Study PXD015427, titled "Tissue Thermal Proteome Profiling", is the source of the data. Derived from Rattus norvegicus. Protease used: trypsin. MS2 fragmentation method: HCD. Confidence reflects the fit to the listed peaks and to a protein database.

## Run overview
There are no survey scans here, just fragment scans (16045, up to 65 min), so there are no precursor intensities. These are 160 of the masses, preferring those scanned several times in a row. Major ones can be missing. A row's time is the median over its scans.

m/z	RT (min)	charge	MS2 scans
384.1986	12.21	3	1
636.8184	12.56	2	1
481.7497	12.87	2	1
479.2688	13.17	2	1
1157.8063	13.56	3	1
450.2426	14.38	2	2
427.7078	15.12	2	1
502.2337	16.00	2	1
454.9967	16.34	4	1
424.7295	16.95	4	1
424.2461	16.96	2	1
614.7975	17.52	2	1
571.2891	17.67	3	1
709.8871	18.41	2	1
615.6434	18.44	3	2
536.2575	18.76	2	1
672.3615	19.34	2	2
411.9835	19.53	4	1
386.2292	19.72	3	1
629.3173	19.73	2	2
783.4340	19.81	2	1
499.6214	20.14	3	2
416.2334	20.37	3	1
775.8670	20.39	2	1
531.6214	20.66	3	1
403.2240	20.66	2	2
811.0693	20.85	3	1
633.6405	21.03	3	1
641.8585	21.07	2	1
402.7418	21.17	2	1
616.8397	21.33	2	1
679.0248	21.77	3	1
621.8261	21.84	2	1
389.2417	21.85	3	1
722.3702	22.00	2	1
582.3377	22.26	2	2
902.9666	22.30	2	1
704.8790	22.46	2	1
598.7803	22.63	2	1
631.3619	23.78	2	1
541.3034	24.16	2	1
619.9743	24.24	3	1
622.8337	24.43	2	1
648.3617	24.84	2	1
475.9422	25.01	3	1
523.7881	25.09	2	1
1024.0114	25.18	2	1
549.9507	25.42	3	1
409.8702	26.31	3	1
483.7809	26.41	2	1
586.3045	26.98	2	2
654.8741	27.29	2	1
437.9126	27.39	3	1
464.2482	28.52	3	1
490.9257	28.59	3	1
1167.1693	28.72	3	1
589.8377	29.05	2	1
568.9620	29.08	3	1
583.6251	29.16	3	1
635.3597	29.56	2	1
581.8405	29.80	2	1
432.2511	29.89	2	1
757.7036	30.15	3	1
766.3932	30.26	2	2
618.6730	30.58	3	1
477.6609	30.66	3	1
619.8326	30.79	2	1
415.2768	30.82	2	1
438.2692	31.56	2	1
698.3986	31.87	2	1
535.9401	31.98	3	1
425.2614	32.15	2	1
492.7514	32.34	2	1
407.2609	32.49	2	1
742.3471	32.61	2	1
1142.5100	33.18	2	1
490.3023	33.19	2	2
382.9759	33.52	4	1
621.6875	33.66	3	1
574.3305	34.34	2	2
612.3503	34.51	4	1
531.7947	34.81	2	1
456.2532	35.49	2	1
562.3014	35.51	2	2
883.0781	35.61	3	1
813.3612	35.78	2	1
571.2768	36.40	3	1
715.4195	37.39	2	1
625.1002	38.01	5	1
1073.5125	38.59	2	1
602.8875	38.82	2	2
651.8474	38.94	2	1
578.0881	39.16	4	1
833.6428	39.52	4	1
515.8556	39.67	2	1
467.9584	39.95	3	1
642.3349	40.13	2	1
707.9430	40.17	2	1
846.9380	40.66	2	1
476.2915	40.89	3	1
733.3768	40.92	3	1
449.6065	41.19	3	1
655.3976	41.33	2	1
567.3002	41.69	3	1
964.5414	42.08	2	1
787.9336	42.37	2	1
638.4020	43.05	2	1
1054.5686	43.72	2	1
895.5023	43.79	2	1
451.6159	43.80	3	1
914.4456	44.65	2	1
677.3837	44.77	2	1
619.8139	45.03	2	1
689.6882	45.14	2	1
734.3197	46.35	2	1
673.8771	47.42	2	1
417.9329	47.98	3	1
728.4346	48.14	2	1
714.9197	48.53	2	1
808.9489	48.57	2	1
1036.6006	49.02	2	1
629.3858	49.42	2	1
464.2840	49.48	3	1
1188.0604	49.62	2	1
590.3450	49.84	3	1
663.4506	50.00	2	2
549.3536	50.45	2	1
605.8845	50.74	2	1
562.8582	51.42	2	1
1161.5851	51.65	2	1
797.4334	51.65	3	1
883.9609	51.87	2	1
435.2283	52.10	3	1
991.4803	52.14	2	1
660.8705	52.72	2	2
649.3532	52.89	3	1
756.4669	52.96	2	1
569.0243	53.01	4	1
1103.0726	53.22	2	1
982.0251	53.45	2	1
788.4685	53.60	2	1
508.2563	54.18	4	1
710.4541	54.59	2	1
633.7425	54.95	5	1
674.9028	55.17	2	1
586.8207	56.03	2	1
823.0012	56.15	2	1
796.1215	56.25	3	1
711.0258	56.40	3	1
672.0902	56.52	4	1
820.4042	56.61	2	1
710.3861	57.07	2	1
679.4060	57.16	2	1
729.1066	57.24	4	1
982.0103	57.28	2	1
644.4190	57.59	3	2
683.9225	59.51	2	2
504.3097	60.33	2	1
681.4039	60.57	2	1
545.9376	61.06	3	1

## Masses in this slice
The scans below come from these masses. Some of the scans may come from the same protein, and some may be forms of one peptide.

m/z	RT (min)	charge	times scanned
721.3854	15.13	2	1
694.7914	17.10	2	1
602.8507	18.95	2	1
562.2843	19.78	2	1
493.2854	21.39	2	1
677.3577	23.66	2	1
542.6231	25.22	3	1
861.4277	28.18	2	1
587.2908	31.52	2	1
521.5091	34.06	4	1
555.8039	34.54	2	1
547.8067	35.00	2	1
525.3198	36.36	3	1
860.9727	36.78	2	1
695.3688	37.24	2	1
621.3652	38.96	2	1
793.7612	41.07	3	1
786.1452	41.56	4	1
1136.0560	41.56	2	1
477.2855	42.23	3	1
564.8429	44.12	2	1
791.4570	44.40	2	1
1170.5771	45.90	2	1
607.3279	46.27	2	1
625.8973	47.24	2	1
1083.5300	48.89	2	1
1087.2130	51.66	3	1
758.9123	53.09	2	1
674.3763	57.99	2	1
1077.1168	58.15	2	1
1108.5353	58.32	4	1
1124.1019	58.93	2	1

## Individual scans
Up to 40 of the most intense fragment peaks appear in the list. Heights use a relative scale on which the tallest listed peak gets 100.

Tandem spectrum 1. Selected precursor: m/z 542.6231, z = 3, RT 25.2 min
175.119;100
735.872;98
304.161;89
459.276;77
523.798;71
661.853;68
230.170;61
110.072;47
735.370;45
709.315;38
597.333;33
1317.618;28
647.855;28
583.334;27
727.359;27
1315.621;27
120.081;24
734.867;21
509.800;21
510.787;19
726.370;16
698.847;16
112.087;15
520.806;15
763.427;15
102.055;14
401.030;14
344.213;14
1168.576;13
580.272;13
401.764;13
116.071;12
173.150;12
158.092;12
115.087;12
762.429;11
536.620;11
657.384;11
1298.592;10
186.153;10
Labelled peaks:
175.119 → y1 +R
304.161 → y2 +E
580.272 → y4 +FE
709.315 → y5 +E
344.213 → b1 +(tmt)-N
401.764 → b3²⁺ +TK(tmt)
459.276 → b4²⁺ +D
523.798 → b5²⁺ +E
597.333 → b6²⁺ +F
661.853 → b7²⁺ +E
726.370 → b8²⁺ +E
158.092 → y1-NH3
536.620 → precursor-H2O³⁺
102.055 → Imm-E
112.087 → Imm-R-NH3
120.081 → Imm-F
230.170 → intact tag
Ranked matches:
#1 (tmt)-NTK(tmt)DEFEER (confidence 99%)
Source protein: Eukaryotic translation initiation factor 5B (Eif5b, B2GUV7)

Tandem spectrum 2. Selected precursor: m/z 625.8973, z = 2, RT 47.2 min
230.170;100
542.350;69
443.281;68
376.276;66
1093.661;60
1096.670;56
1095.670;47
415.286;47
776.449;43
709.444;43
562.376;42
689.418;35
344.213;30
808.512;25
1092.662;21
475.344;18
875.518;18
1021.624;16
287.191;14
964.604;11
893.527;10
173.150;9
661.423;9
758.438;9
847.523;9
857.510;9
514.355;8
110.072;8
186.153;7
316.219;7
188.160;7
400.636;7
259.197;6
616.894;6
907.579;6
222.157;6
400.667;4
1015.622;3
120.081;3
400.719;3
Labelled peaks:
376.276 → y1 +K(tmt)
475.344 → y2 +V
562.376 → y3 +S
709.444 → y4 +F
808.512 → y5 +V
907.579 → y6 +V
964.604 → y7 +G
287.191 → b1 +(tmt)-G
344.213 → b2 +G
443.281 → b3 +V
542.350 → b4 +V
689.418 → b5 +F
776.449 → b6 +S
875.518 → b7 +V
758.438 → b6-H2O
857.510 → b7-H2O
259.197 → a1
316.219 → a2
415.286 → a3
514.355 → a4
661.423 → a5
847.523 → a7
616.894 → precursor-H2O²⁺
120.081 → Imm-F
230.170 → intact tag
Ranked matches:
#1 (tmt)-GGVVFSVK(tmt) (confidence 99%)
Source protein: ESF1 homolog (Esf1, Q76MT4)

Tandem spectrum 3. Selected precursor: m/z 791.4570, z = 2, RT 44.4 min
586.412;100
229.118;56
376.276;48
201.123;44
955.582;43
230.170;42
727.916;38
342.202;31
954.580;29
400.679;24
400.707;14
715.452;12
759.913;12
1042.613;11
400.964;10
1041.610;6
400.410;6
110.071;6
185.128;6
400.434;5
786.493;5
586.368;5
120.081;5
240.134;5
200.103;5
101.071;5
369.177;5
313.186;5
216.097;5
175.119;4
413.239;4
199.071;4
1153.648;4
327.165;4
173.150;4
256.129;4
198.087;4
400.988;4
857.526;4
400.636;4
Labelled peaks:
376.276 → y1 +K(tmt)
586.412 → y3 +PL
715.452 → y4 +E
786.493 → y5 +A
857.526 → y6 +A
954.580 → y7 +P
1041.610 → y8 +S
229.118 → b2 +DI
342.202 → b3 +L
413.239 → b4 +A
201.123 → a2
185.128 → LA internal
198.087 → QS-H2O internal
200.103 → AQ internal
216.097 → QS internal
240.134 → PAA internal
256.129 → SPA internal
313.186 → LAQ internal
327.165 → SPAA internal
369.177 → PAAE internal
101.071 → Imm-Q
230.170 → intact tag
Ranked matches:
#1 DILAQSPAAEPLK(tmt) (confidence 99%)
Source protein: Laminin subunit beta-1 (Lamb1, A0A8I5ZQ25)

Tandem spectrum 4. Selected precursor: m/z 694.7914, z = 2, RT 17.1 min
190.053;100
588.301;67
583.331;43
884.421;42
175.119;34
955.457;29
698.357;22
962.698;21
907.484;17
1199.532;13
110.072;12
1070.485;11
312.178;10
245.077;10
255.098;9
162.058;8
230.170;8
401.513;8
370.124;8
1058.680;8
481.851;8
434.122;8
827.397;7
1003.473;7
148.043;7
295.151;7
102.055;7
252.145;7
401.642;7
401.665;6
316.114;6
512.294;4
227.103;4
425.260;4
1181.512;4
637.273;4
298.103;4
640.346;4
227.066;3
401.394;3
Labelled peaks:
175.119 → y1 +R
312.178 → y2 +H
425.260 → y3 +I
512.294 → y4 +S
583.331 → y5 +A
698.357 → y6 +D
827.397 → y7 +E
884.421 → y8 +G
955.457 → y9 +A
1070.485 → y10 +D
1199.532 → y11 +E
190.053 → b1 +(ac)-M(ox)
434.122 → b3 +ED
295.151 → y2-NH3
1181.512 → y11-H2O
255.098 → b2-CH4SO
370.124 → b3-CH4SO
162.058 → a1
227.066 → ED-H2O internal
245.077 → ED internal
298.103 → EDA-H2O internal
316.114 → EDA internal
102.055 → Imm-E
110.072 → Imm-H
Ranked matches:
#1 (ac)-M(ox)EDAGEDASIHR (confidence 99%)
Source protein: RNA helicase (Dhx38, D4A321)

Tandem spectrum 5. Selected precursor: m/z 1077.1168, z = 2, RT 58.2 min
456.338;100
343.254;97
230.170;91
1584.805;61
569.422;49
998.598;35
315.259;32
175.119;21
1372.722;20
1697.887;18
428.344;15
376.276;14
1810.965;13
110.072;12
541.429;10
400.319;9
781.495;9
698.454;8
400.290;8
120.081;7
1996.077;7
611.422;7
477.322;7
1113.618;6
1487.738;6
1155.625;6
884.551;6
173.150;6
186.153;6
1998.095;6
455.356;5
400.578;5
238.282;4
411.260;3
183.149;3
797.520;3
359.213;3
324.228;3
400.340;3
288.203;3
Labelled peaks:
175.119 → y1 +R
288.203 → y2 +L
611.422 → y5 +PII
698.454 → y6 +S
797.520 → y7 +V
884.551 → y8 +S
998.598 → y9 +N
1113.618 → y10 +D
1372.722 → y12 +C(cam)V
1487.738 → y13 +D
1584.805 → y14 +P
1697.887 → y15 +L
1810.965 → y16 +I
343.254 → b1 +(tmt)-L
456.338 → b2 +I
569.422 → b3 +L
781.495 → b5 +PD
1155.625 → b8 +C(cam)VD
315.259 → a1
428.344 → a2
541.429 → a3
324.228 → ILP internal
411.260 → SPII internal
230.170 → intact tag
Ranked matches:
#1 (tmt)-LILPDC(cam)VDNSVSPIILR (confidence 99%)
Source protein: Integrin subunit alpha D (Itgam, A0A0G2K4L8)

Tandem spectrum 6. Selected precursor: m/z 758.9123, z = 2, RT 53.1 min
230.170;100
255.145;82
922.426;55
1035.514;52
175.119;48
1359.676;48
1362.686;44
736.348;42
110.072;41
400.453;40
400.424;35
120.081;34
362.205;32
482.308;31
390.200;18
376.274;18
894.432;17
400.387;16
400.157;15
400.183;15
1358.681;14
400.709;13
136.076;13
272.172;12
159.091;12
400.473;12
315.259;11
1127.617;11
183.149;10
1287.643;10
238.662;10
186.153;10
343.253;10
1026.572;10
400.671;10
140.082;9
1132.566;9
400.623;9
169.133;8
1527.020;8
Labelled peaks:
175.119 → y1 +R
272.172 → y2 +P
482.308 → y4 +PL
1026.572 → y9
1127.617 → y10 +T
390.200 → b1 +(tmt)-C(cam)
736.348 → b5
922.426 → b6 +W
1035.514 → b7 +I
1132.566 → b8 +P
255.145 → y2-NH3
362.205 → a1
894.432 → a6
159.091 → Imm-W
230.170 → intact tag
Ranked matches:
#1 (tmt)-C(cam)TSTGWIPLPR (confidence 99%)
Source protein: Cfh protein (Cfhr2l1, Q5FVP9)

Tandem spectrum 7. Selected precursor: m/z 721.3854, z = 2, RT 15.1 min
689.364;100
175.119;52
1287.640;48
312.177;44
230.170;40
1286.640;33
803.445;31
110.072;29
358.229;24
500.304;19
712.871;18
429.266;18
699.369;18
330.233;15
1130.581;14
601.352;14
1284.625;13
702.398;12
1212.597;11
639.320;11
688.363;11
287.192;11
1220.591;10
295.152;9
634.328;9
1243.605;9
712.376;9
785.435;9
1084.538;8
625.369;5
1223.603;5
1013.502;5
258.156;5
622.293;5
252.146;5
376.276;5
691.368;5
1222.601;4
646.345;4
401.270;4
Labelled peaks:
175.119 → y1 +R
312.177 → y2 +H
639.320 → y5 +PTE
1013.502 → y9
1084.538 → y10 +A
287.192 → b1 +(tmt)-G
358.229 → b2 +A
429.266 → b3 +A
500.304 → b4 +A
601.352 → b5 +T
702.398 → b6 +T
803.445 → b7 +T
1130.581 → b10 +PTE
634.328 → b11²⁺ +H
295.152 → y2-NH3
622.293 → y5-NH3
785.435 → b7-H2O
330.233 → a2
401.270 → a3
712.376 → precursor-H2O²⁺
712.871 → precursor-NH3²⁺
110.072 → Imm-H
230.170 → intact tag
Ranked matches:
#1 (tmt)-GAAATTTPTEHR (confidence 99%)
Source protein: Serine/threonine-protein kinase WNK1 (Wnk1, Q9JIH7)

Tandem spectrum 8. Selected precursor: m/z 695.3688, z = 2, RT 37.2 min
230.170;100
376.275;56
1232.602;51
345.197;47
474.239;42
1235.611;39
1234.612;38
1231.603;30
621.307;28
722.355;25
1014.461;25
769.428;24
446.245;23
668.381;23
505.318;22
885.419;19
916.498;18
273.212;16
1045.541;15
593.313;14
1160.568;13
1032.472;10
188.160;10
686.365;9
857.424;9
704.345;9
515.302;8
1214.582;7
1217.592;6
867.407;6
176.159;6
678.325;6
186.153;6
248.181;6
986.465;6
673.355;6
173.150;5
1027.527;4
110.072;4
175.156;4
Labelled peaks:
376.275 → y1 +K(tmt)
505.318 → y2 +E
668.381 → y3 +Y
769.428 → y4 +T
916.498 → y5 +F
1045.541 → y6 +E
345.197 → b1 +(tmt)-D
474.239 → b2 +E
621.307 → b3 +F
722.355 → b4 +T
885.419 → b5 +Y
1014.461 → b6 +E
1027.527 → y6-H2O
704.345 → b4-H2O
867.407 → b5-H2O
446.245 → a2
593.313 → a3
857.424 → a5
986.465 → a6
686.365 → precursor-H2O²⁺
230.170 → intact tag
Ranked matches:
#1 (tmt)-DEFTYEK(tmt) (confidence 99%)
Source protein: E3 ubiquitin-protein ligase RNF13 (Rnf13, Q66HG0)

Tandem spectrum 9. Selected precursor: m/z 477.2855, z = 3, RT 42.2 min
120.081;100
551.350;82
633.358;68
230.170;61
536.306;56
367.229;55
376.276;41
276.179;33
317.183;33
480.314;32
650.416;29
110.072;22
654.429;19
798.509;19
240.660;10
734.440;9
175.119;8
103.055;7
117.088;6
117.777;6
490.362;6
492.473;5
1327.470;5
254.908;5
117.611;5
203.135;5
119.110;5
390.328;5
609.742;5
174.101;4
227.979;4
Labelled peaks:
376.276 → y1 +K(tmt)
536.306 → y2 +C(cam)
633.358 → y3 +P
317.183 → y3²⁺
367.229 → b1 +(tmt)-H
480.314 → b2 +I
240.660 → b2²⁺
551.350 → b3 +A
276.179 → b3²⁺
650.416 → b4 +V
110.072 → Imm-H
120.081 → Imm-F
230.170 → intact tag
Ranked matches:
#1 (tmt)-HIAVFPC(cam)K(tmt) (confidence 99%)
Source protein: Eukaryotic translation initiation factor 5B (Eif5b, B2GUV7)

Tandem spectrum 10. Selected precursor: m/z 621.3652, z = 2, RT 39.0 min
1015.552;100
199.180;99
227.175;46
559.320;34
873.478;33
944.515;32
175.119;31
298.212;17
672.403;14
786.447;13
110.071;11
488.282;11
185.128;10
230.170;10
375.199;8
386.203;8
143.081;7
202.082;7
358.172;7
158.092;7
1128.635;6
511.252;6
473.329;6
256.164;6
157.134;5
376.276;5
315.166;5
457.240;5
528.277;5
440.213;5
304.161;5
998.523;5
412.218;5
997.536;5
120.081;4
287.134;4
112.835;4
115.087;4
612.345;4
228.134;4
Labelled peaks:
175.119 → y1 +R
304.161 → y2 +E
375.199 → y3 +A
488.282 → y4 +L
559.320 → y5 +A
672.403 → y6 +I
786.447 → y7 +N
873.478 → y8 +S
944.515 → y9 +A
1015.552 → y10 +A
1128.635 → y11 +I
227.175 → b2 +II
298.212 → b3 +A
158.092 → y1-NH3
287.134 → y2-NH3
358.172 → y3-NH3
997.536 → y10-H2O
998.523 → y10-NH3
199.180 → a2
115.087 → AA-CO internal
143.081 → AA internal
157.134 → IA-CO internal
185.128 → IA internal
202.082 → SN internal
228.134 → NI internal
256.164 → IAA internal
315.166 → SNI internal
386.203 → ASNI internal
Ranked matches:
#1 IIAASNIALAER (confidence 99%)
Source protein: Inositol monophosphatase 1 (Impa1, P97697)

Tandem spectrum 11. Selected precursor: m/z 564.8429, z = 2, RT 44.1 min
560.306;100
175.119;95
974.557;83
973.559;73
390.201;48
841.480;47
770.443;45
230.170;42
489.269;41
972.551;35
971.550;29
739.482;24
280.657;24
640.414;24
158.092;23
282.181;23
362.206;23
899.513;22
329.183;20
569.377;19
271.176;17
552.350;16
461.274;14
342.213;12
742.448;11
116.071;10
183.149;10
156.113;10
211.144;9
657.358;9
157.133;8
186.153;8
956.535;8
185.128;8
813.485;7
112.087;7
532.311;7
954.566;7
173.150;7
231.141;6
Labelled peaks:
175.119 → y1 +R
569.377 → y5
640.414 → y6 +A
739.482 → y7 +V
390.201 → b1 +(tmt)-C(cam)
489.269 → b2 +V
560.306 → b3 +A
657.358 → b4 +P
770.443 → b5 +L
841.480 → b6 +A
954.566 → b7 +L
158.092 → y1-NH3
271.176 → y2-NH3
342.213 → y3-NH3
552.350 → y5-NH3
362.206 → a1
461.274 → a2
532.311 → a3
742.448 → a5
813.485 → a6
157.133 → LA-CO internal
183.149 → PL-CO internal
185.128 → LA internal
211.144 → PL internal
282.181 → APL internal
112.087 → Imm-R-NH3
230.170 → intact tag
Ranked matches:
#1 (tmt)-C(cam)VAPLALR (confidence 99%)
Source protein: Platelet glycoprotein Ib beta chain (Gp1bb, Q9JJM7)

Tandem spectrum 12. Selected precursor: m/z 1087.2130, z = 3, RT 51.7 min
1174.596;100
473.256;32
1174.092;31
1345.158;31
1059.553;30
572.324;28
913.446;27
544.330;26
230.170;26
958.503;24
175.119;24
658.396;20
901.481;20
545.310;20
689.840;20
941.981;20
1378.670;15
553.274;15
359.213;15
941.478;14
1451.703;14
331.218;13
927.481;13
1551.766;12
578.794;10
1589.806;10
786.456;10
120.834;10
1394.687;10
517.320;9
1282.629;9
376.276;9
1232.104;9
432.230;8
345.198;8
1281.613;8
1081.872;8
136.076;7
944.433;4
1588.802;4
Labelled peaks:
175.119 → y1 +R
553.274 → y4 +SQY
1281.613 → y10
1378.670 → y11 +P
689.840 → y11²⁺
1588.802 → y13 +PL
1174.092 → y20²⁺
359.213 → b1 +(tmt)-E
473.256 → b2 +N
572.324 → b3 +V
913.446 → b6 +PED
578.794 → b8²⁺ +SR
941.478 → b15²⁺
331.218 → a1
544.330 → a3
136.076 → Imm-Y
230.170 → intact tag
941.981 → b15²⁺ M+1
Ranked matches:
#1 (tmt)-ENVPEDSRPPTGYPLPPQIFNESQYR (confidence 90%)
Source protein: SH3 domain-binding glutamic acid-rich-like protein 1 (Sh3bgrl, A0A8I6GHH3)

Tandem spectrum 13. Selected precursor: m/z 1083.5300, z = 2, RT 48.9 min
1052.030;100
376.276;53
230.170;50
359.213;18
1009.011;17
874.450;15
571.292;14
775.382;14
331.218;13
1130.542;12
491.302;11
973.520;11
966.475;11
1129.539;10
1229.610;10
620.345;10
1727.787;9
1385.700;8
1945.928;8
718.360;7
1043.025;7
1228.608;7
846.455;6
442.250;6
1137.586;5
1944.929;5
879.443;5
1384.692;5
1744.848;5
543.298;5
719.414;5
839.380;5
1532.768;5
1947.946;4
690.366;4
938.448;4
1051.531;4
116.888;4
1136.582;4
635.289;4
Labelled peaks:
376.276 → y1 +K(tmt)
491.302 → y2 +D
620.345 → y3 +E
719.414 → y4 +V
879.443 → y5 +C(cam)
966.475 → y6 +S
1129.539 → y7 +Y
1228.608 → y8 +V
1384.692 → y10 +GV
359.213 → b1 +(tmt)-E
635.289 → b3 +M(ox)E
839.380 → b5 +FG
938.448 → b6 +V
442.250 → b2-CH4SO
571.292 → b3-CH4SO
718.360 → b4-CH4SO
775.382 → b5-CH4SO
874.450 → b6-CH4SO
973.520 → b7-CH4SO
1136.582 → b8-CH4SO
331.218 → a1
1051.531 → precursor-CH4SO²⁺
230.170 → intact tag
1130.542 → y7 M+1
1137.586 → b8-CH4SO M+1
1229.610 → y8 M+1
1385.700 → y10 M+1
Ranked matches:
#1 (tmt)-EM(ox)EFGVVYSC(cam)VEDK(tmt) (confidence 99%)
Source protein: Inositol monophosphatase 1 (Impa1, P97697)

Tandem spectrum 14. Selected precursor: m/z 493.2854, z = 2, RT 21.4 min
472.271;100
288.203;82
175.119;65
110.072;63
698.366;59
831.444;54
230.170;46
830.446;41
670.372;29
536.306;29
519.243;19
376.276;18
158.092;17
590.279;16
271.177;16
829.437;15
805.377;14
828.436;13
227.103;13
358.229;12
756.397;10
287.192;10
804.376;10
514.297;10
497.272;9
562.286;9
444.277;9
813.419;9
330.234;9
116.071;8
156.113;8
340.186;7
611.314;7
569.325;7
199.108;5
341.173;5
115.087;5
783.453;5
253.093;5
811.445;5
Labelled peaks:
175.119 → y1 +R
288.203 → y2 +L
514.297 → y4 +PE
287.192 → b1 +(tmt)-G
358.229 → b2 +A
472.271 → b3 +N
569.325 → b4 +P
698.366 → b5 +E
811.445 → b6 +L
158.092 → y1-NH3
271.177 → y2-NH3
497.272 → y4-NH3
611.314 → y5-NH3
330.234 → a2
444.277 → a3
670.372 → a5
783.453 → a6
199.108 → PE-CO internal
227.103 → PE internal
340.186 → PEL internal
230.170 → intact tag
Ranked matches:
#1 (tmt)-GANPELR (confidence 99%)
Source protein: Euchromatic histone lysine methyltransferase 2 (Ehmt2, A0ABK0L391)

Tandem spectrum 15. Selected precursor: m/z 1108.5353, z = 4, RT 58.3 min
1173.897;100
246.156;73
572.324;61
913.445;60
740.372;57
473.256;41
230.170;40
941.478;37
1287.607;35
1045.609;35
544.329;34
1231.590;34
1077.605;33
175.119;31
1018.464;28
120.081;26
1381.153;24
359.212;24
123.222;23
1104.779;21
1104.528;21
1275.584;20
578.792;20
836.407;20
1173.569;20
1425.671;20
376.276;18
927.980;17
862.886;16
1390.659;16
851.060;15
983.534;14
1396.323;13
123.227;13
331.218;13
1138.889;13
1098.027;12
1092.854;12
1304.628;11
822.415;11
Compared with scan 12, the neutral mass is about 1171.49 Da heavier. Recurring here: that scan's b1, b2, b3, b6, b8²⁺, b15²⁺ and y1. Shifted by that mass, divided by the ion's charge: scan 12's y11²⁺ to 1275.584 (y21²⁺ here).
Labelled peaks:
175.119 → y1 +R
246.156 → y2 +A
740.372 → y6
1018.464 → y8 +YD
862.886 → y14²⁺
1275.584 → y21²⁺
1173.569 → y30³⁺
359.212 → b1 +(tmt)-E
473.256 → b2 +N
572.324 → b3 +V
913.445 → b6 +PED
578.792 → b8²⁺ +SR
836.407 → b13²⁺
941.478 → b15²⁺ +PL
331.218 → a1
544.329 → a3
120.081 → Imm-F
230.170 → intact tag
Ranked matches:
#1 (tmt)-ENVPEDSRPPTGYPLPPQIFNESQYRGDYDAFFEAR (confidence 90%)
Source protein: SH3 domain-binding glutamic acid-rich-like protein 1 (Sh3bgrl, A0A8I6GHH3)

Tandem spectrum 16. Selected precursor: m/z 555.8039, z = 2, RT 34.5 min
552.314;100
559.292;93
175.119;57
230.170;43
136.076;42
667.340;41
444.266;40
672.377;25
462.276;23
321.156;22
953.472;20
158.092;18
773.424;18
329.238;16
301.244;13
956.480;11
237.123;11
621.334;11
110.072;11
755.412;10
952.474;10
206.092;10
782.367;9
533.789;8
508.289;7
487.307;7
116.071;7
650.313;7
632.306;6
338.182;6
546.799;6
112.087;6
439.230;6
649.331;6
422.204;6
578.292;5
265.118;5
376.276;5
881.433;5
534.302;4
Labelled peaks:
175.119 → y1 +R
338.182 → y2 +Y
439.230 → y3 +T
552.314 → y4 +L
667.340 → y5 +N(deam)
782.367 → y6 +D
329.238 → b1 +(tmt)-V
444.266 → b2 +D
559.292 → b3 +N(deam)
672.377 → b4 +L
773.424 → b5 +T
158.092 → y1-NH3
321.156 → y2-NH3
422.204 → y3-NH3
534.302 → y4-H2O
649.331 → y5-H2O
650.313 → y5-NH3
755.412 → b5-H2O
301.244 → a1
546.799 → precursor-H2O²⁺
237.123 → TY-CO internal
265.118 → TY internal
112.087 → Imm-R-NH3
136.076 → Imm-Y
230.170 → intact tag
Ranked matches:
#1 (tmt)-VDN(deam)LTYR (confidence 99%)
Source protein: Serine/arginine-rich splicing factor 2 (Srsf2, Q6PDU1)

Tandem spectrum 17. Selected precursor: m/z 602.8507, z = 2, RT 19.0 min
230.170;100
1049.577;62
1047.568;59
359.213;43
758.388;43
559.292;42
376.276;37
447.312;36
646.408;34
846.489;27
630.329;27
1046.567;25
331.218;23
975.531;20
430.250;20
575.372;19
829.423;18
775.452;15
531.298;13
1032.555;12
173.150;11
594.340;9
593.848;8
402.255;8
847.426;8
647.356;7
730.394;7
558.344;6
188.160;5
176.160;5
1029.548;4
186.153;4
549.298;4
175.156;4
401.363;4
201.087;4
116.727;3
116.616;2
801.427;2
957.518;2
Labelled peaks:
376.276 → y1 +K(tmt)
447.312 → y2 +A
575.372 → y3 +Q
646.408 → y4 +A
775.452 → y5 +E
846.489 → y6 +A
359.213 → b1 +(tmt)-E
430.250 → b2 +A
559.292 → b3 +E
630.329 → b4 +A
758.388 → b5 +Q
829.423 → b6 +A
558.344 → y3-NH3
331.218 → a1
402.255 → a2
531.298 → a3
730.394 → a5
801.427 → a6
593.848 → precursor-H2O²⁺
594.340 → precursor-NH3²⁺
201.087 → AE internal
230.170 → intact tag
Ranked matches:
#1 (tmt)-EAEAQAK(tmt) (confidence 99%)
Source protein: SH3 domain-binding glutamic acid-rich-like protein 1 (Sh3bgrl, A0A8I6GHH3)

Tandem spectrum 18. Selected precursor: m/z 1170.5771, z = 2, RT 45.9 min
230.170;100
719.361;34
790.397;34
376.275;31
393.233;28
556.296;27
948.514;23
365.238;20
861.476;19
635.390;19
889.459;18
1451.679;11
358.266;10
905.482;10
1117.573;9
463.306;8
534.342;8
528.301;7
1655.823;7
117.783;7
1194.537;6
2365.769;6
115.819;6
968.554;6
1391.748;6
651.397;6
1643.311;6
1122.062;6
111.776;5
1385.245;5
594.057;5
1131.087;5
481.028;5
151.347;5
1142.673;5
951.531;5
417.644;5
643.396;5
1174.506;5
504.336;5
Labelled peaks:
376.275 → y1 +K(tmt)
463.306 → y2 +S
534.342 → y3 +A
635.390 → y4 +T
861.476 → y6 +PE
948.514 → y7 +S
1451.679 → y11
393.233 → b1 +(tmt)-Y
556.296 → b2 +Y
719.361 → b3 +Y
790.397 → b4 +A
889.459 → b5 +V
1117.573 → b7 +VE
358.266 → y1-H2O
365.238 → a1
528.301 → a2
230.170 → intact tag
Ranked matches:
#1 (tmt)-YYYAVVEC(cam)DSPETASK(tmt) (confidence 99%)
Source protein: ESF1 homolog (Esf1, Q76MT4)

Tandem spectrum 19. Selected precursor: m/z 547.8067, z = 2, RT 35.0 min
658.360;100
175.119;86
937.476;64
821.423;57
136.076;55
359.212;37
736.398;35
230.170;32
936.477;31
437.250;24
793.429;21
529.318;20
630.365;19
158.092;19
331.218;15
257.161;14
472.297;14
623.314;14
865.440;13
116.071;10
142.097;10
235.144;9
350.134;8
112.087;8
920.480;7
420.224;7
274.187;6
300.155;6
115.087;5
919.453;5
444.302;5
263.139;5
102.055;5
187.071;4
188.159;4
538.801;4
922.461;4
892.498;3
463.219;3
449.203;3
Labelled peaks:
175.119 → y1 +R
274.187 → y2 +V
437.250 → y3 +Y
623.314 → y5 +GE
736.398 → y6 +I
359.212 → b1 +(tmt)-E
472.297 → b2 +I
529.318 → b3 +G
658.360 → b4 +E
821.423 → b5 +Y
158.092 → y1-NH3
257.161 → y2-NH3
420.224 → y3-NH3
331.218 → a1
444.302 → a2
630.365 → a4
793.429 → a5
538.801 → precursor-H2O²⁺
187.071 → GE internal
235.144 → YV-CO internal
263.139 → YV internal
300.155 → IGE internal
350.134 → GEY internal
449.203 → GEYV internal
463.219 → IGEY internal
102.055 → Imm-E
112.087 → Imm-R-NH3
136.076 → Imm-Y
230.170 → intact tag
Ranked matches:
#1 (tmt)-EIGEYVR (confidence 99%)
Source protein: H/ACA ribonucleoprotein complex subunit DKC1 (Dkc1, P40615)

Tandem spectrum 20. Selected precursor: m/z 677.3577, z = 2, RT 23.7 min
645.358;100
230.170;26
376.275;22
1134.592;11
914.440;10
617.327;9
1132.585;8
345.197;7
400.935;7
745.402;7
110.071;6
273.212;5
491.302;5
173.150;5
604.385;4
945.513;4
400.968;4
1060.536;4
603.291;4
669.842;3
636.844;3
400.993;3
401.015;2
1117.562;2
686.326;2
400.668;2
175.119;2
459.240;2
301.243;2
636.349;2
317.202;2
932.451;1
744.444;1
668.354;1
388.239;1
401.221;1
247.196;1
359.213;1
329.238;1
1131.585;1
Labelled peaks:
376.275 → y1 +K(tmt)
491.302 → y2 +D
604.385 → y3 +I
345.197 → b1 +(tmt)-D
459.240 → b2 +N
603.291 → b4 +SG
744.444 → y5-CH4SO
945.513 → y7-CH4SO
686.326 → b5-CH4SO
914.440 → b7-CH4SO
317.202 → a1
645.358 → precursor-CH4SO²⁺
668.354 → precursor-H2O²⁺
230.170 → intact tag
Ranked matches:
#1 (tmt)-DNSGM(ox)IDK(tmt) (confidence 99%)
Source protein: Programmed cell death protein 6 (Pdcd6, G3V7W1)

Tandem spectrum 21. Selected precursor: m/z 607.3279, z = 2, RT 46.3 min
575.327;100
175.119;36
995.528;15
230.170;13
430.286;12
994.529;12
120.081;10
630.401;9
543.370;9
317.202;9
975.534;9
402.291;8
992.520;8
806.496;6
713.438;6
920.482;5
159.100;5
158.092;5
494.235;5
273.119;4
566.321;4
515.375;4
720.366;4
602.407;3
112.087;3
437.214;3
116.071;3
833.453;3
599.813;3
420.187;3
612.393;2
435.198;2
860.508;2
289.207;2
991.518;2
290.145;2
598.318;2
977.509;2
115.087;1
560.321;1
Labelled peaks:
175.119 → y1 +R
290.145 → y2 +D
437.214 → y3 +F
317.202 → b1 +(tmt)-S
430.286 → b2 +I
543.370 → b3 +I
630.401 → b4 +S
158.092 → y1-NH3
273.119 → y2-NH3
420.187 → y3-NH3
720.366 → y6-CH4SO
833.453 → y7-CH4SO
612.393 → b4-H2O
713.438 → b5-CH4SO
860.508 → b6-CH4SO
975.534 → b7-CH4SO
289.207 → a1
402.291 → a2
515.375 → a3
602.407 → a4
575.327 → precursor-CH4SO²⁺
598.318 → precursor-H2O²⁺
112.087 → Imm-R-NH3
120.081 → Imm-F
230.170 → intact tag
Ranked matches:
#1 (tmt)-SIISM(ox)FDR (confidence 99%)
Source protein: Programmed cell death protein 6 (Pdcd6, G3V7W1)

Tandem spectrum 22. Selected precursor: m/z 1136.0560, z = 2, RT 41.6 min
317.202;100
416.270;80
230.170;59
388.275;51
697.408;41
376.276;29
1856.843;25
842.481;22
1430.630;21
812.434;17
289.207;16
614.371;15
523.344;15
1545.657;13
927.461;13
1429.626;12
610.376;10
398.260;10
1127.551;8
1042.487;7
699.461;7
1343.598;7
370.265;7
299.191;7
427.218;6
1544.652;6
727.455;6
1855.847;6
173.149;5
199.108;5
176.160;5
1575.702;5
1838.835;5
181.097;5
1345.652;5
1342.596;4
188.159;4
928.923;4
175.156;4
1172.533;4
Labelled peaks:
376.276 → y1 +K(tmt)
523.344 → y2 +F
610.376 → y3 +S
697.408 → y4 +S
812.434 → y5 +D
927.461 → y6 +D
1042.487 → y7 +D
1342.596 → y10 +GNE
1429.626 → y11 +S
1544.652 → y12 +D
1855.847 → y15 +PTI
317.202 → b1 +(tmt)-S
416.270 → b2 +V
614.371 → b4 +PT
727.455 → b5 +I
842.481 → b6 +D
398.260 → b2-H2O
289.207 → a1
388.275 → a2
699.461 → a5
1127.551 → precursor-NH3²⁺
181.097 → PT-H2O internal
199.108 → PT internal
427.218 → PTID internal
230.170 → intact tag
1343.598 → y10 M+1
Ranked matches:
#1 (tmt)-SVPTIDSGNEDDDSSFK(tmt) (confidence 99%)
Source protein: Eukaryotic translation initiation factor 5B (Eif5b, B2GUV7)

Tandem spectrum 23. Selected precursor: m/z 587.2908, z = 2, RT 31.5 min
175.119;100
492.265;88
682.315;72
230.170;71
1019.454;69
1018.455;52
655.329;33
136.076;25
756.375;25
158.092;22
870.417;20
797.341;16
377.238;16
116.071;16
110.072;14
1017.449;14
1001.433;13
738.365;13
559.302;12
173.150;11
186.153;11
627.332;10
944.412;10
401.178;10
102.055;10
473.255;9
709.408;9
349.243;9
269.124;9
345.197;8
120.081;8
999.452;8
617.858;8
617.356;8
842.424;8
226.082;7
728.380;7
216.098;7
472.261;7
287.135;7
Labelled peaks:
175.119 → y1 +R
682.315 → y5
797.341 → y6 +D
377.238 → b1 +(tmt)-F
492.265 → b2 +D
655.329 → b3 +Y
756.375 → b4 +T
870.417 → b5 +N
999.452 → b6 +E
158.092 → y1-NH3
287.135 → y2-NH3
401.178 → y3-NH3
738.365 → b4-H2O
349.243 → a1
627.332 → a3
728.380 → a4
842.424 → a5
216.098 → TN internal
102.055 → Imm-E
120.081 → Imm-F
136.076 → Imm-Y
230.170 → intact tag
Ranked matches:
#1 (tmt)-FDYTNER (confidence 99%)
Source protein: DNA-directed RNA polymerase subunit (Polr2a, D4A5A6)

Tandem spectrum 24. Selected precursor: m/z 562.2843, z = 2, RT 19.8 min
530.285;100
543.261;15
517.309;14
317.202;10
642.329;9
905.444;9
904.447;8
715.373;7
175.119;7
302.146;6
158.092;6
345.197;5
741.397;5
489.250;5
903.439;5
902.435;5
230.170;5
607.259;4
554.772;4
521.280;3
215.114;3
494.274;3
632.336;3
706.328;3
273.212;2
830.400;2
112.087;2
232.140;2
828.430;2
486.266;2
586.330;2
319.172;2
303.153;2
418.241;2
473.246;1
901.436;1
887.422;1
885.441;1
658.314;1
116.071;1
Labelled peaks:
175.119 → y1 +R
232.140 → y2 +G
319.172 → y3 +S
418.241 → y4 +V
517.309 → y5 +V
632.336 → y6 +D
345.197 → b1 +(tmt)-D
607.259 → b3 +M(ox)D
706.328 → b4 +V
158.092 → y1-NH3
215.114 → y2-NH3
302.146 → y3-NH3
715.373 → y7-CH4SO
543.261 → b3-CH4SO
642.329 → b4-CH4SO
741.397 → b5-CH4SO
828.430 → b6-CH4SO
317.202 → a1
530.285 → precursor-CH4SO²⁺
112.087 → Imm-R-NH3
230.170 → intact tag
Ranked matches:
#1 (tmt)-DM(ox)DVVSGR (confidence 99%)
Source protein: Fibulin-5 (Fbln5, Q9WVH8)

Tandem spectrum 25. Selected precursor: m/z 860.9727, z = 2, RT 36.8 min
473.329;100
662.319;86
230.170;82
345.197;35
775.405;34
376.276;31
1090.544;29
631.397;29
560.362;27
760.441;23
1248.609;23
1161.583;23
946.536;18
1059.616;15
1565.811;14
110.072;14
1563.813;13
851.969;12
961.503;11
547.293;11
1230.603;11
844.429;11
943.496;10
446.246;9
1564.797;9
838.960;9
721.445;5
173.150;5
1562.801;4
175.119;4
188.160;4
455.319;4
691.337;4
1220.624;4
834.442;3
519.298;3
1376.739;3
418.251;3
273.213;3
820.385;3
Labelled peaks:
376.276 → y1 +K(tmt)
473.329 → y2 +P
560.362 → y3 +S
631.397 → y4 +A
760.441 → y5 +E
946.536 → y7 +SV
1059.616 → y8 +L
1376.739 → y11 +TTD
345.197 → b1 +(tmt)-D
446.246 → b2 +T
547.293 → b3 +T
662.319 → b4 +D
775.405 → b5 +L
961.503 → b7 +SV
1090.544 → b8 +E
1161.583 → b9 +A
1248.609 → b10 +S
455.319 → y2-H2O
844.429 → b6-H2O
943.496 → b7-H2O
1230.603 → b10-H2O
418.251 → a2
519.298 → a3
1220.624 → a10
851.969 → precursor-H2O²⁺
230.170 → intact tag
Ranked matches:
#1 (tmt)-DTTDLSVEASPK(tmt) (confidence 99%)
Source protein: ESF1 homolog (Esf1, Q76MT4)

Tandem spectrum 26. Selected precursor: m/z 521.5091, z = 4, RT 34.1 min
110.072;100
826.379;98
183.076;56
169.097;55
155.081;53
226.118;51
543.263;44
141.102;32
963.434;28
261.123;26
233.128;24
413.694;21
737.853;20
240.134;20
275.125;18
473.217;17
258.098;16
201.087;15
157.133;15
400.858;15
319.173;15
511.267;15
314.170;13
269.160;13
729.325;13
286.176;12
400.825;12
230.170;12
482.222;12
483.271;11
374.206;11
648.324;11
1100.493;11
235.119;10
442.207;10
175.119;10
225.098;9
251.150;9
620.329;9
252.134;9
Labelled peaks:
175.119 → y1 +R
319.173 → y3 +SG
543.263 → y5 +SH
729.325 → y7 +AD
826.379 → y8 +P
413.694 → y8²⁺
963.434 → y9 +H
482.222 → y9²⁺
1100.493 → y10 +H
201.087 → b2 +(ac)-SA
314.170 → b3 +L
473.217 → y9-H2O²⁺
183.076 → b2-H2O
286.176 → a3
141.102 → PA-CO internal
155.081 → GP internal
169.097 → PA internal
225.098 → SH internal
226.118 → GPA internal
233.128 → PY-CO internal
235.119 → HP internal
240.134 → PAA internal
251.150 → LH internal
261.123 → PY internal
275.125 → HH internal
374.206 → PYL internal
511.267 → PYLH internal
648.324 → PYLHH internal
110.072 → Imm-H
Ranked matches:
#1 (ac)-SALGPAAPYLHHPADSHSGR (confidence 90%)
Source protein: COMM domain-containing protein 5 (Commd5, G3V6K0)

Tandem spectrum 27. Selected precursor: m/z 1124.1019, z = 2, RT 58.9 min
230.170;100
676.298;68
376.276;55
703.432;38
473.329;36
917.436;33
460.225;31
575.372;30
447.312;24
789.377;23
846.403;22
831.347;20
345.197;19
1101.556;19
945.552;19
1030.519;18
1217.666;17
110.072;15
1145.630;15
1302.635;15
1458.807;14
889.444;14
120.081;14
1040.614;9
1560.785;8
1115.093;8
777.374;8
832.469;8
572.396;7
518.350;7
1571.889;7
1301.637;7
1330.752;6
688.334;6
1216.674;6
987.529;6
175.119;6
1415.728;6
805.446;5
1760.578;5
Labelled peaks:
376.276 → y1 +K(tmt)
447.312 → y2 +A
518.350 → y3 +A
575.372 → y4 +G
703.432 → y6 +GA
832.469 → y7 +E
945.552 → y8 +I
1145.630 → y10 +AE
1216.674 → y11 +A
345.197 → b1 +(tmt)-D
460.225 → b2 +D
676.298 → b4 +TD
789.377 → b5 +L
846.403 → b6 +G
917.436 → b7 +A
1030.519 → b8 +L
1101.556 → b9 +A
1301.637 → b11 +AE
889.444 → a7
1115.093 → precursor-NH3²⁺
230.170 → intact tag
1302.635 → b11 M+1
Ranked matches:
#1 (tmt)-DDTDLGALAAEIEGAGAAK(tmt) via the M+1 peak (confidence 99%)
Source protein: Eukaryotic translation initiation factor 5B (Eif5b, B2GUV7)

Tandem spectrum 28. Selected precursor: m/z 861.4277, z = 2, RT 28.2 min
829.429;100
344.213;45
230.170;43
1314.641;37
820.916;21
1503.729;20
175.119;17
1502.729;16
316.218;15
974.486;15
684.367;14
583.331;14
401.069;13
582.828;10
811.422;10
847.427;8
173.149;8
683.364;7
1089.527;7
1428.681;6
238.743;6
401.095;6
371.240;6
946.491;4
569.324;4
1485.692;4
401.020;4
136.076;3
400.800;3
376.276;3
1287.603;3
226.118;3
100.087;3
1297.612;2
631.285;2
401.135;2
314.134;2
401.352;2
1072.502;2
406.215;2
Labelled peaks:
175.119 → y1 +R
344.213 → b1 +(tmt)-N
569.324 → b3 +PQ
683.364 → b4 +N
811.422 → b5 +Q
974.486 → b6 +Y
1287.603 → b9 +PSE
371.240 → y3-CH4SO
684.367 → y6-CH4SO
847.427 → y7-CH4SO
1089.527 → y9-CH4SO
1314.641 → y11-CH4SO
316.218 → a1
946.491 → a6
829.429 → precursor-CH4SO²⁺
314.134 → PSE internal
631.285 → PQNQY internal
136.076 → Imm-Y
230.170 → intact tag
Ranked matches:
#1 (tmt)-NPQNQYPSELM(ox)R (confidence 99%)
Source protein: DNA replication licensing factor MCM7 (Mcm7, A6KSS8)

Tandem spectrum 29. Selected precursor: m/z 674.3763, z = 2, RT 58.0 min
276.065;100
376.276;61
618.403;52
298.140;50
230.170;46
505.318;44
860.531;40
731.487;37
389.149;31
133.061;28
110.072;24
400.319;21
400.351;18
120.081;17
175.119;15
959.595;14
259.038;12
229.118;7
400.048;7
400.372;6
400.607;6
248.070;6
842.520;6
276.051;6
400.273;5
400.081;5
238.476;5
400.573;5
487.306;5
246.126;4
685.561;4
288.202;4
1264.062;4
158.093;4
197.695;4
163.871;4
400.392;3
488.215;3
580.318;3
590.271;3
Labelled peaks:
376.276 → y1 +K(tmt)
505.318 → y2 +E
618.403 → y3 +L
731.487 → y4 +L
860.531 → y5 +E
959.595 → y6 +V
276.065 → b2 +DC(cam)
389.149 → b3 +L
488.215 → b4 +V
487.306 → y2-H2O
842.520 → y5-H2O
248.070 → a2
229.118 → VE internal
230.170 → intact tag
Ranked matches:
#1 DC(cam)LVELLEK(tmt) (confidence 99%)
Source protein: Queuosine 5'-phosphate N-glycosylase/hydrolase (Qng1, A6KAK3)

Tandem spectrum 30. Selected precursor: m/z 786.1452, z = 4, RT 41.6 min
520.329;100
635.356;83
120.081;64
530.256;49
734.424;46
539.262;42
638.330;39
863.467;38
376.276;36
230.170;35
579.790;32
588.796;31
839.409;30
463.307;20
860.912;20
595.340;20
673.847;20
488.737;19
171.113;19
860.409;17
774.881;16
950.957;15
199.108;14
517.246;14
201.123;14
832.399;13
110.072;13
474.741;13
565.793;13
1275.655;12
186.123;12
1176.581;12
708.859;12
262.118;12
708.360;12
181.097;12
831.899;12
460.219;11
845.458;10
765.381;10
Labelled peaks:
376.276 → y1 +K(tmt)
463.307 → y2 +S
520.329 → y3 +G
635.356 → y4 +D
734.424 → y5 +V
863.467 → y6 +E
595.340 → b3 +(tmt)-LHD
839.409 → b5 +ED
488.737 → b6²⁺ +H
539.262 → b7²⁺ +T
1176.581 → b8 +V
588.796 → b8²⁺
1275.655 → b9 +V
638.330 → b9²⁺
673.847 → b10²⁺ +A
774.881 → b12²⁺ +SN(deam)
831.899 → b13²⁺ +N
860.409 → b14²⁺ +G
845.458 → y6-H2O
530.256 → b7-H2O²⁺
579.790 → b8-H2O²⁺
708.360 → b11-H2O²⁺
171.113 → VA internal
181.097 → PT-H2O internal
199.108 → PT internal
201.123 → TV internal
262.118 → FN internal
460.219 → PTFN internal
110.072 → Imm-H
120.081 → Imm-F
230.170 → intact tag
708.859 → b11-H2O²⁺ M+1
832.399 → b13²⁺ M+1
860.912 → b14²⁺ M+1
Ranked matches:
#1 (tmt)-LHDEDHTVVASN(deam)NGPTFNVEVDGSK(tmt) via the M+1 peak (confidence 50%)
#2 (tmt)-LHDEDHTVVASNN(deam)GPTFNVEVDGSK(tmt) via the M+1 peak (confidence 35%)
Source protein: Propionyl-CoA carboxylase alpha chain, mitochondrial (Pcca, A0A8I6A8G9)

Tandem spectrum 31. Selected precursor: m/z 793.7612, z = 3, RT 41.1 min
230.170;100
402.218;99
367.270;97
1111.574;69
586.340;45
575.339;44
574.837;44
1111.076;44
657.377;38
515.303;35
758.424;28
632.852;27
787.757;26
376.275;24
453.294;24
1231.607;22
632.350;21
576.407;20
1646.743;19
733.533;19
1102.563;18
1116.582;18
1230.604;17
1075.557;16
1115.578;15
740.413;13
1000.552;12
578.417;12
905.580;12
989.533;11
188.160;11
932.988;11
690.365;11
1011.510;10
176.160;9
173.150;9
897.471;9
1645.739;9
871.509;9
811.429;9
Labelled peaks:
376.275 → y1 +K(tmt)
733.533 → y2 +K(tmt)
367.270 → y2²⁺
905.580 → y4 +GD
453.294 → y4²⁺
574.837 → y6²⁺ +NE
632.350 → y7²⁺ +D
402.218 → b2 +(tmt)-GD
515.303 → b3 +I
586.340 → b4 +A
657.377 → b5 +A
758.424 → b6 +T
871.509 → b7 +L
1000.552 → b8 +E
1115.578 → b9 +D
1230.604 → b10 +D
1645.739 → b14
740.413 → b6-H2O
787.757 → precursor-NH3³⁺
230.170 → intact tag
575.339 → y6²⁺ M+1
632.852 → y7²⁺ M+1
1116.582 → b9 M+1
1231.607 → b10 M+1
1646.743 → b14 M+1
Ranked matches:
#1 (tmt)-GDIAATLEDDNEGDK(tmt)K(tmt) via the M+1 peak (confidence 99%)
Source protein: Eukaryotic translation initiation factor 5B (Eif5b, B2GUV7)

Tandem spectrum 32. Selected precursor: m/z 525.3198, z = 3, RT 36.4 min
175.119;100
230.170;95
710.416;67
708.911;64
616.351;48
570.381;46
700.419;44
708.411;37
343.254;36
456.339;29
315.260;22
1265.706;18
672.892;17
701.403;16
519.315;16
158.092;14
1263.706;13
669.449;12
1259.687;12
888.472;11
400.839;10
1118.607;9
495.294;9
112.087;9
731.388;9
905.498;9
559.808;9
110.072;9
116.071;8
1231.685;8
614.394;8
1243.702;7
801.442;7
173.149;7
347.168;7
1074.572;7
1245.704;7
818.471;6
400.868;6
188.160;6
Labelled peaks:
175.119 → y1 +R
347.168 → y3 +GD
818.471 → y5 +NK(tmt)
905.498 → y6 +S
1118.607 → y8 +NV
559.808 → y8²⁺
1231.685 → y9 +L
616.351 → y9²⁺
343.254 → b1 +(tmt)-I
456.339 → b2 +L
570.381 → b3 +N
669.449 → b4 +V
614.394 → b7²⁺ +SNK(tmt)
700.419 → b9²⁺ +GD
158.092 → y1-NH3
801.442 → y5-NH3
888.472 → y6-NH3
315.260 → a1
519.315 → precursor-H2O³⁺
112.087 → Imm-R-NH3
230.170 → intact tag
Ranked matches:
#1 (tmt)-ILNVSNK(tmt)GDR (confidence 99%)
Source protein: Serine/threonine-protein kinase WNK1 (Wnk1, Q9JIH7)

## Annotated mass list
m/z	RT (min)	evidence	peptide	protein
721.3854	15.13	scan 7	(tmt)-GAAATTTPTEHR	Wnk1
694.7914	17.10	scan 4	(ac)-M(ox)EDAGEDASIHR	Dhx38
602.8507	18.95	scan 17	(tmt)-EAEAQAK(tmt)	Sh3bgrl
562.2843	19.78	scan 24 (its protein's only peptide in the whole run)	(tmt)-DM(ox)DVVSGR	Fbln5 (rests on one peptide)
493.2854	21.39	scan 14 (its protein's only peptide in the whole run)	(tmt)-GANPELR	Ehmt2 (rests on one peptide)
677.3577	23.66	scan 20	(tmt)-DNSGM(ox)IDK(tmt)	Pdcd6
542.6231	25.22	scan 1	(tmt)-NTK(tmt)DEFEER	Eif5b
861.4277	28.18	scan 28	(tmt)-NPQNQYPSELM(ox)R	Mcm7
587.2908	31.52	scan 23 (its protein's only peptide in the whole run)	(tmt)-FDYTNER	Polr2a (rests on one peptide)
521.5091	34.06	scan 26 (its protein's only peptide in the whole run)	(ac)-SALGPAAPYLHHPADSHSGR	Commd5 (rests on one peptide)
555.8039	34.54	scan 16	(tmt)-VDN(deam)LTYR	Srsf2
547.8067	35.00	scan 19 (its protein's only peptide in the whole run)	(tmt)-EIGEYVR	Dkc1 (rests on one peptide)
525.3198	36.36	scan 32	(tmt)-ILNVSNK(tmt)GDR	Wnk1
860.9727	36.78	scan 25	(tmt)-DTTDLSVEASPK(tmt)	Esf1
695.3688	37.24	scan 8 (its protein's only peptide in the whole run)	(tmt)-DEFTYEK(tmt)	Rnf13 (rests on one peptide)
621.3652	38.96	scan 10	IIAASNIALAER	Impa1
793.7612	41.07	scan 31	(tmt)-GDIAATLEDDNEGDK(tmt)K(tmt) via the M+1 peak	Eif5b
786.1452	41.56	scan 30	(tmt)-LHDEDHTVVASN(deam)NGPTFNVEVDGSK(tmt) via the M+1 peak (uncertain)	Pcca
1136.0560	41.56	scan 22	(tmt)-SVPTIDSGNEDDDSSFK(tmt)	Eif5b
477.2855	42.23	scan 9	(tmt)-HIAVFPC(cam)K(tmt)	Eif5b
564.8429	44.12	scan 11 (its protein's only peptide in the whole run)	(tmt)-C(cam)VAPLALR	Gp1bb (rests on one peptide)
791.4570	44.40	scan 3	DILAQSPAAEPLK(tmt)	Lamb1
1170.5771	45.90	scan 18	(tmt)-YYYAVVEC(cam)DSPETASK(tmt)	Esf1
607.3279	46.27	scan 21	(tmt)-SIISM(ox)FDR	Pdcd6
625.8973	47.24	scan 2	(tmt)-GGVVFSVK(tmt)	Esf1
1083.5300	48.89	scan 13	(tmt)-EM(ox)EFGVVYSC(cam)VEDK(tmt)	Impa1
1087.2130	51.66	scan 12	(tmt)-ENVPEDSRPPTGYPLPPQIFNESQYR	Sh3bgrl
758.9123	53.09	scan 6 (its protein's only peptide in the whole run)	(tmt)-C(cam)TSTGWIPLPR	Cfhr2l1 (rests on one peptide)
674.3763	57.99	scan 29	DC(cam)LVELLEK(tmt)	Qng1
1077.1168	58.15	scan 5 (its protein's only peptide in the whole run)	(tmt)-LILPDC(cam)VDNSVSPIILR	Itgam (rests on one peptide)
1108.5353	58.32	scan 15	(tmt)-ENVPEDSRPPTGYPLPPQIFNESQYRGDYDAFFEAR	Sh3bgrl
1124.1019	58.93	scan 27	(tmt)-DDTDLGALAAEIEGAGAAK(tmt) via the M+1 peak	Eif5b

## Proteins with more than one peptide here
- Scans 1, 9, 22, 27 and 31: 5 peptides of Eukaryotic translation initiation factor 5B (Eif5b, B2GUV7). These scans cover residues 15-33, 209-225, 298-313, 778-786 and 1082-1089 of its 1216 residues.
- Scans 2, 18 and 25: 3 peptides of ESF1 homolog (Esf1, Q76MT4). These scans cover residues 171-182, 368-375 and 425-440 of its 842 residues.
- Scans 7 and 32: 2 peptides of Serine/threonine-protein kinase WNK1 (Wnk1, Q9JIH7). These scans cover residues 65-76 and 868-877 of its 2126 residues.
- Scans 10 and 13: 2 peptides of Inositol monophosphatase 1 (Impa1, P97697). These scans cover residues 116-129 and 250-261 of its 277 residues.
- Scans 12, 15 and 17: 3 peptides of SH3 domain-binding glutamic acid-rich-like protein 1 (Sh3bgrl, A0A8I6GHH3). These scans cover residues 177-212 and 231-237 of its 240 residues.
- Scans 20 and 21: 2 peptides of Programmed cell death protein 6 (Pdcd6, G3V7W1). These scans cover residues 67-74 and 105-112 of its 191 residues.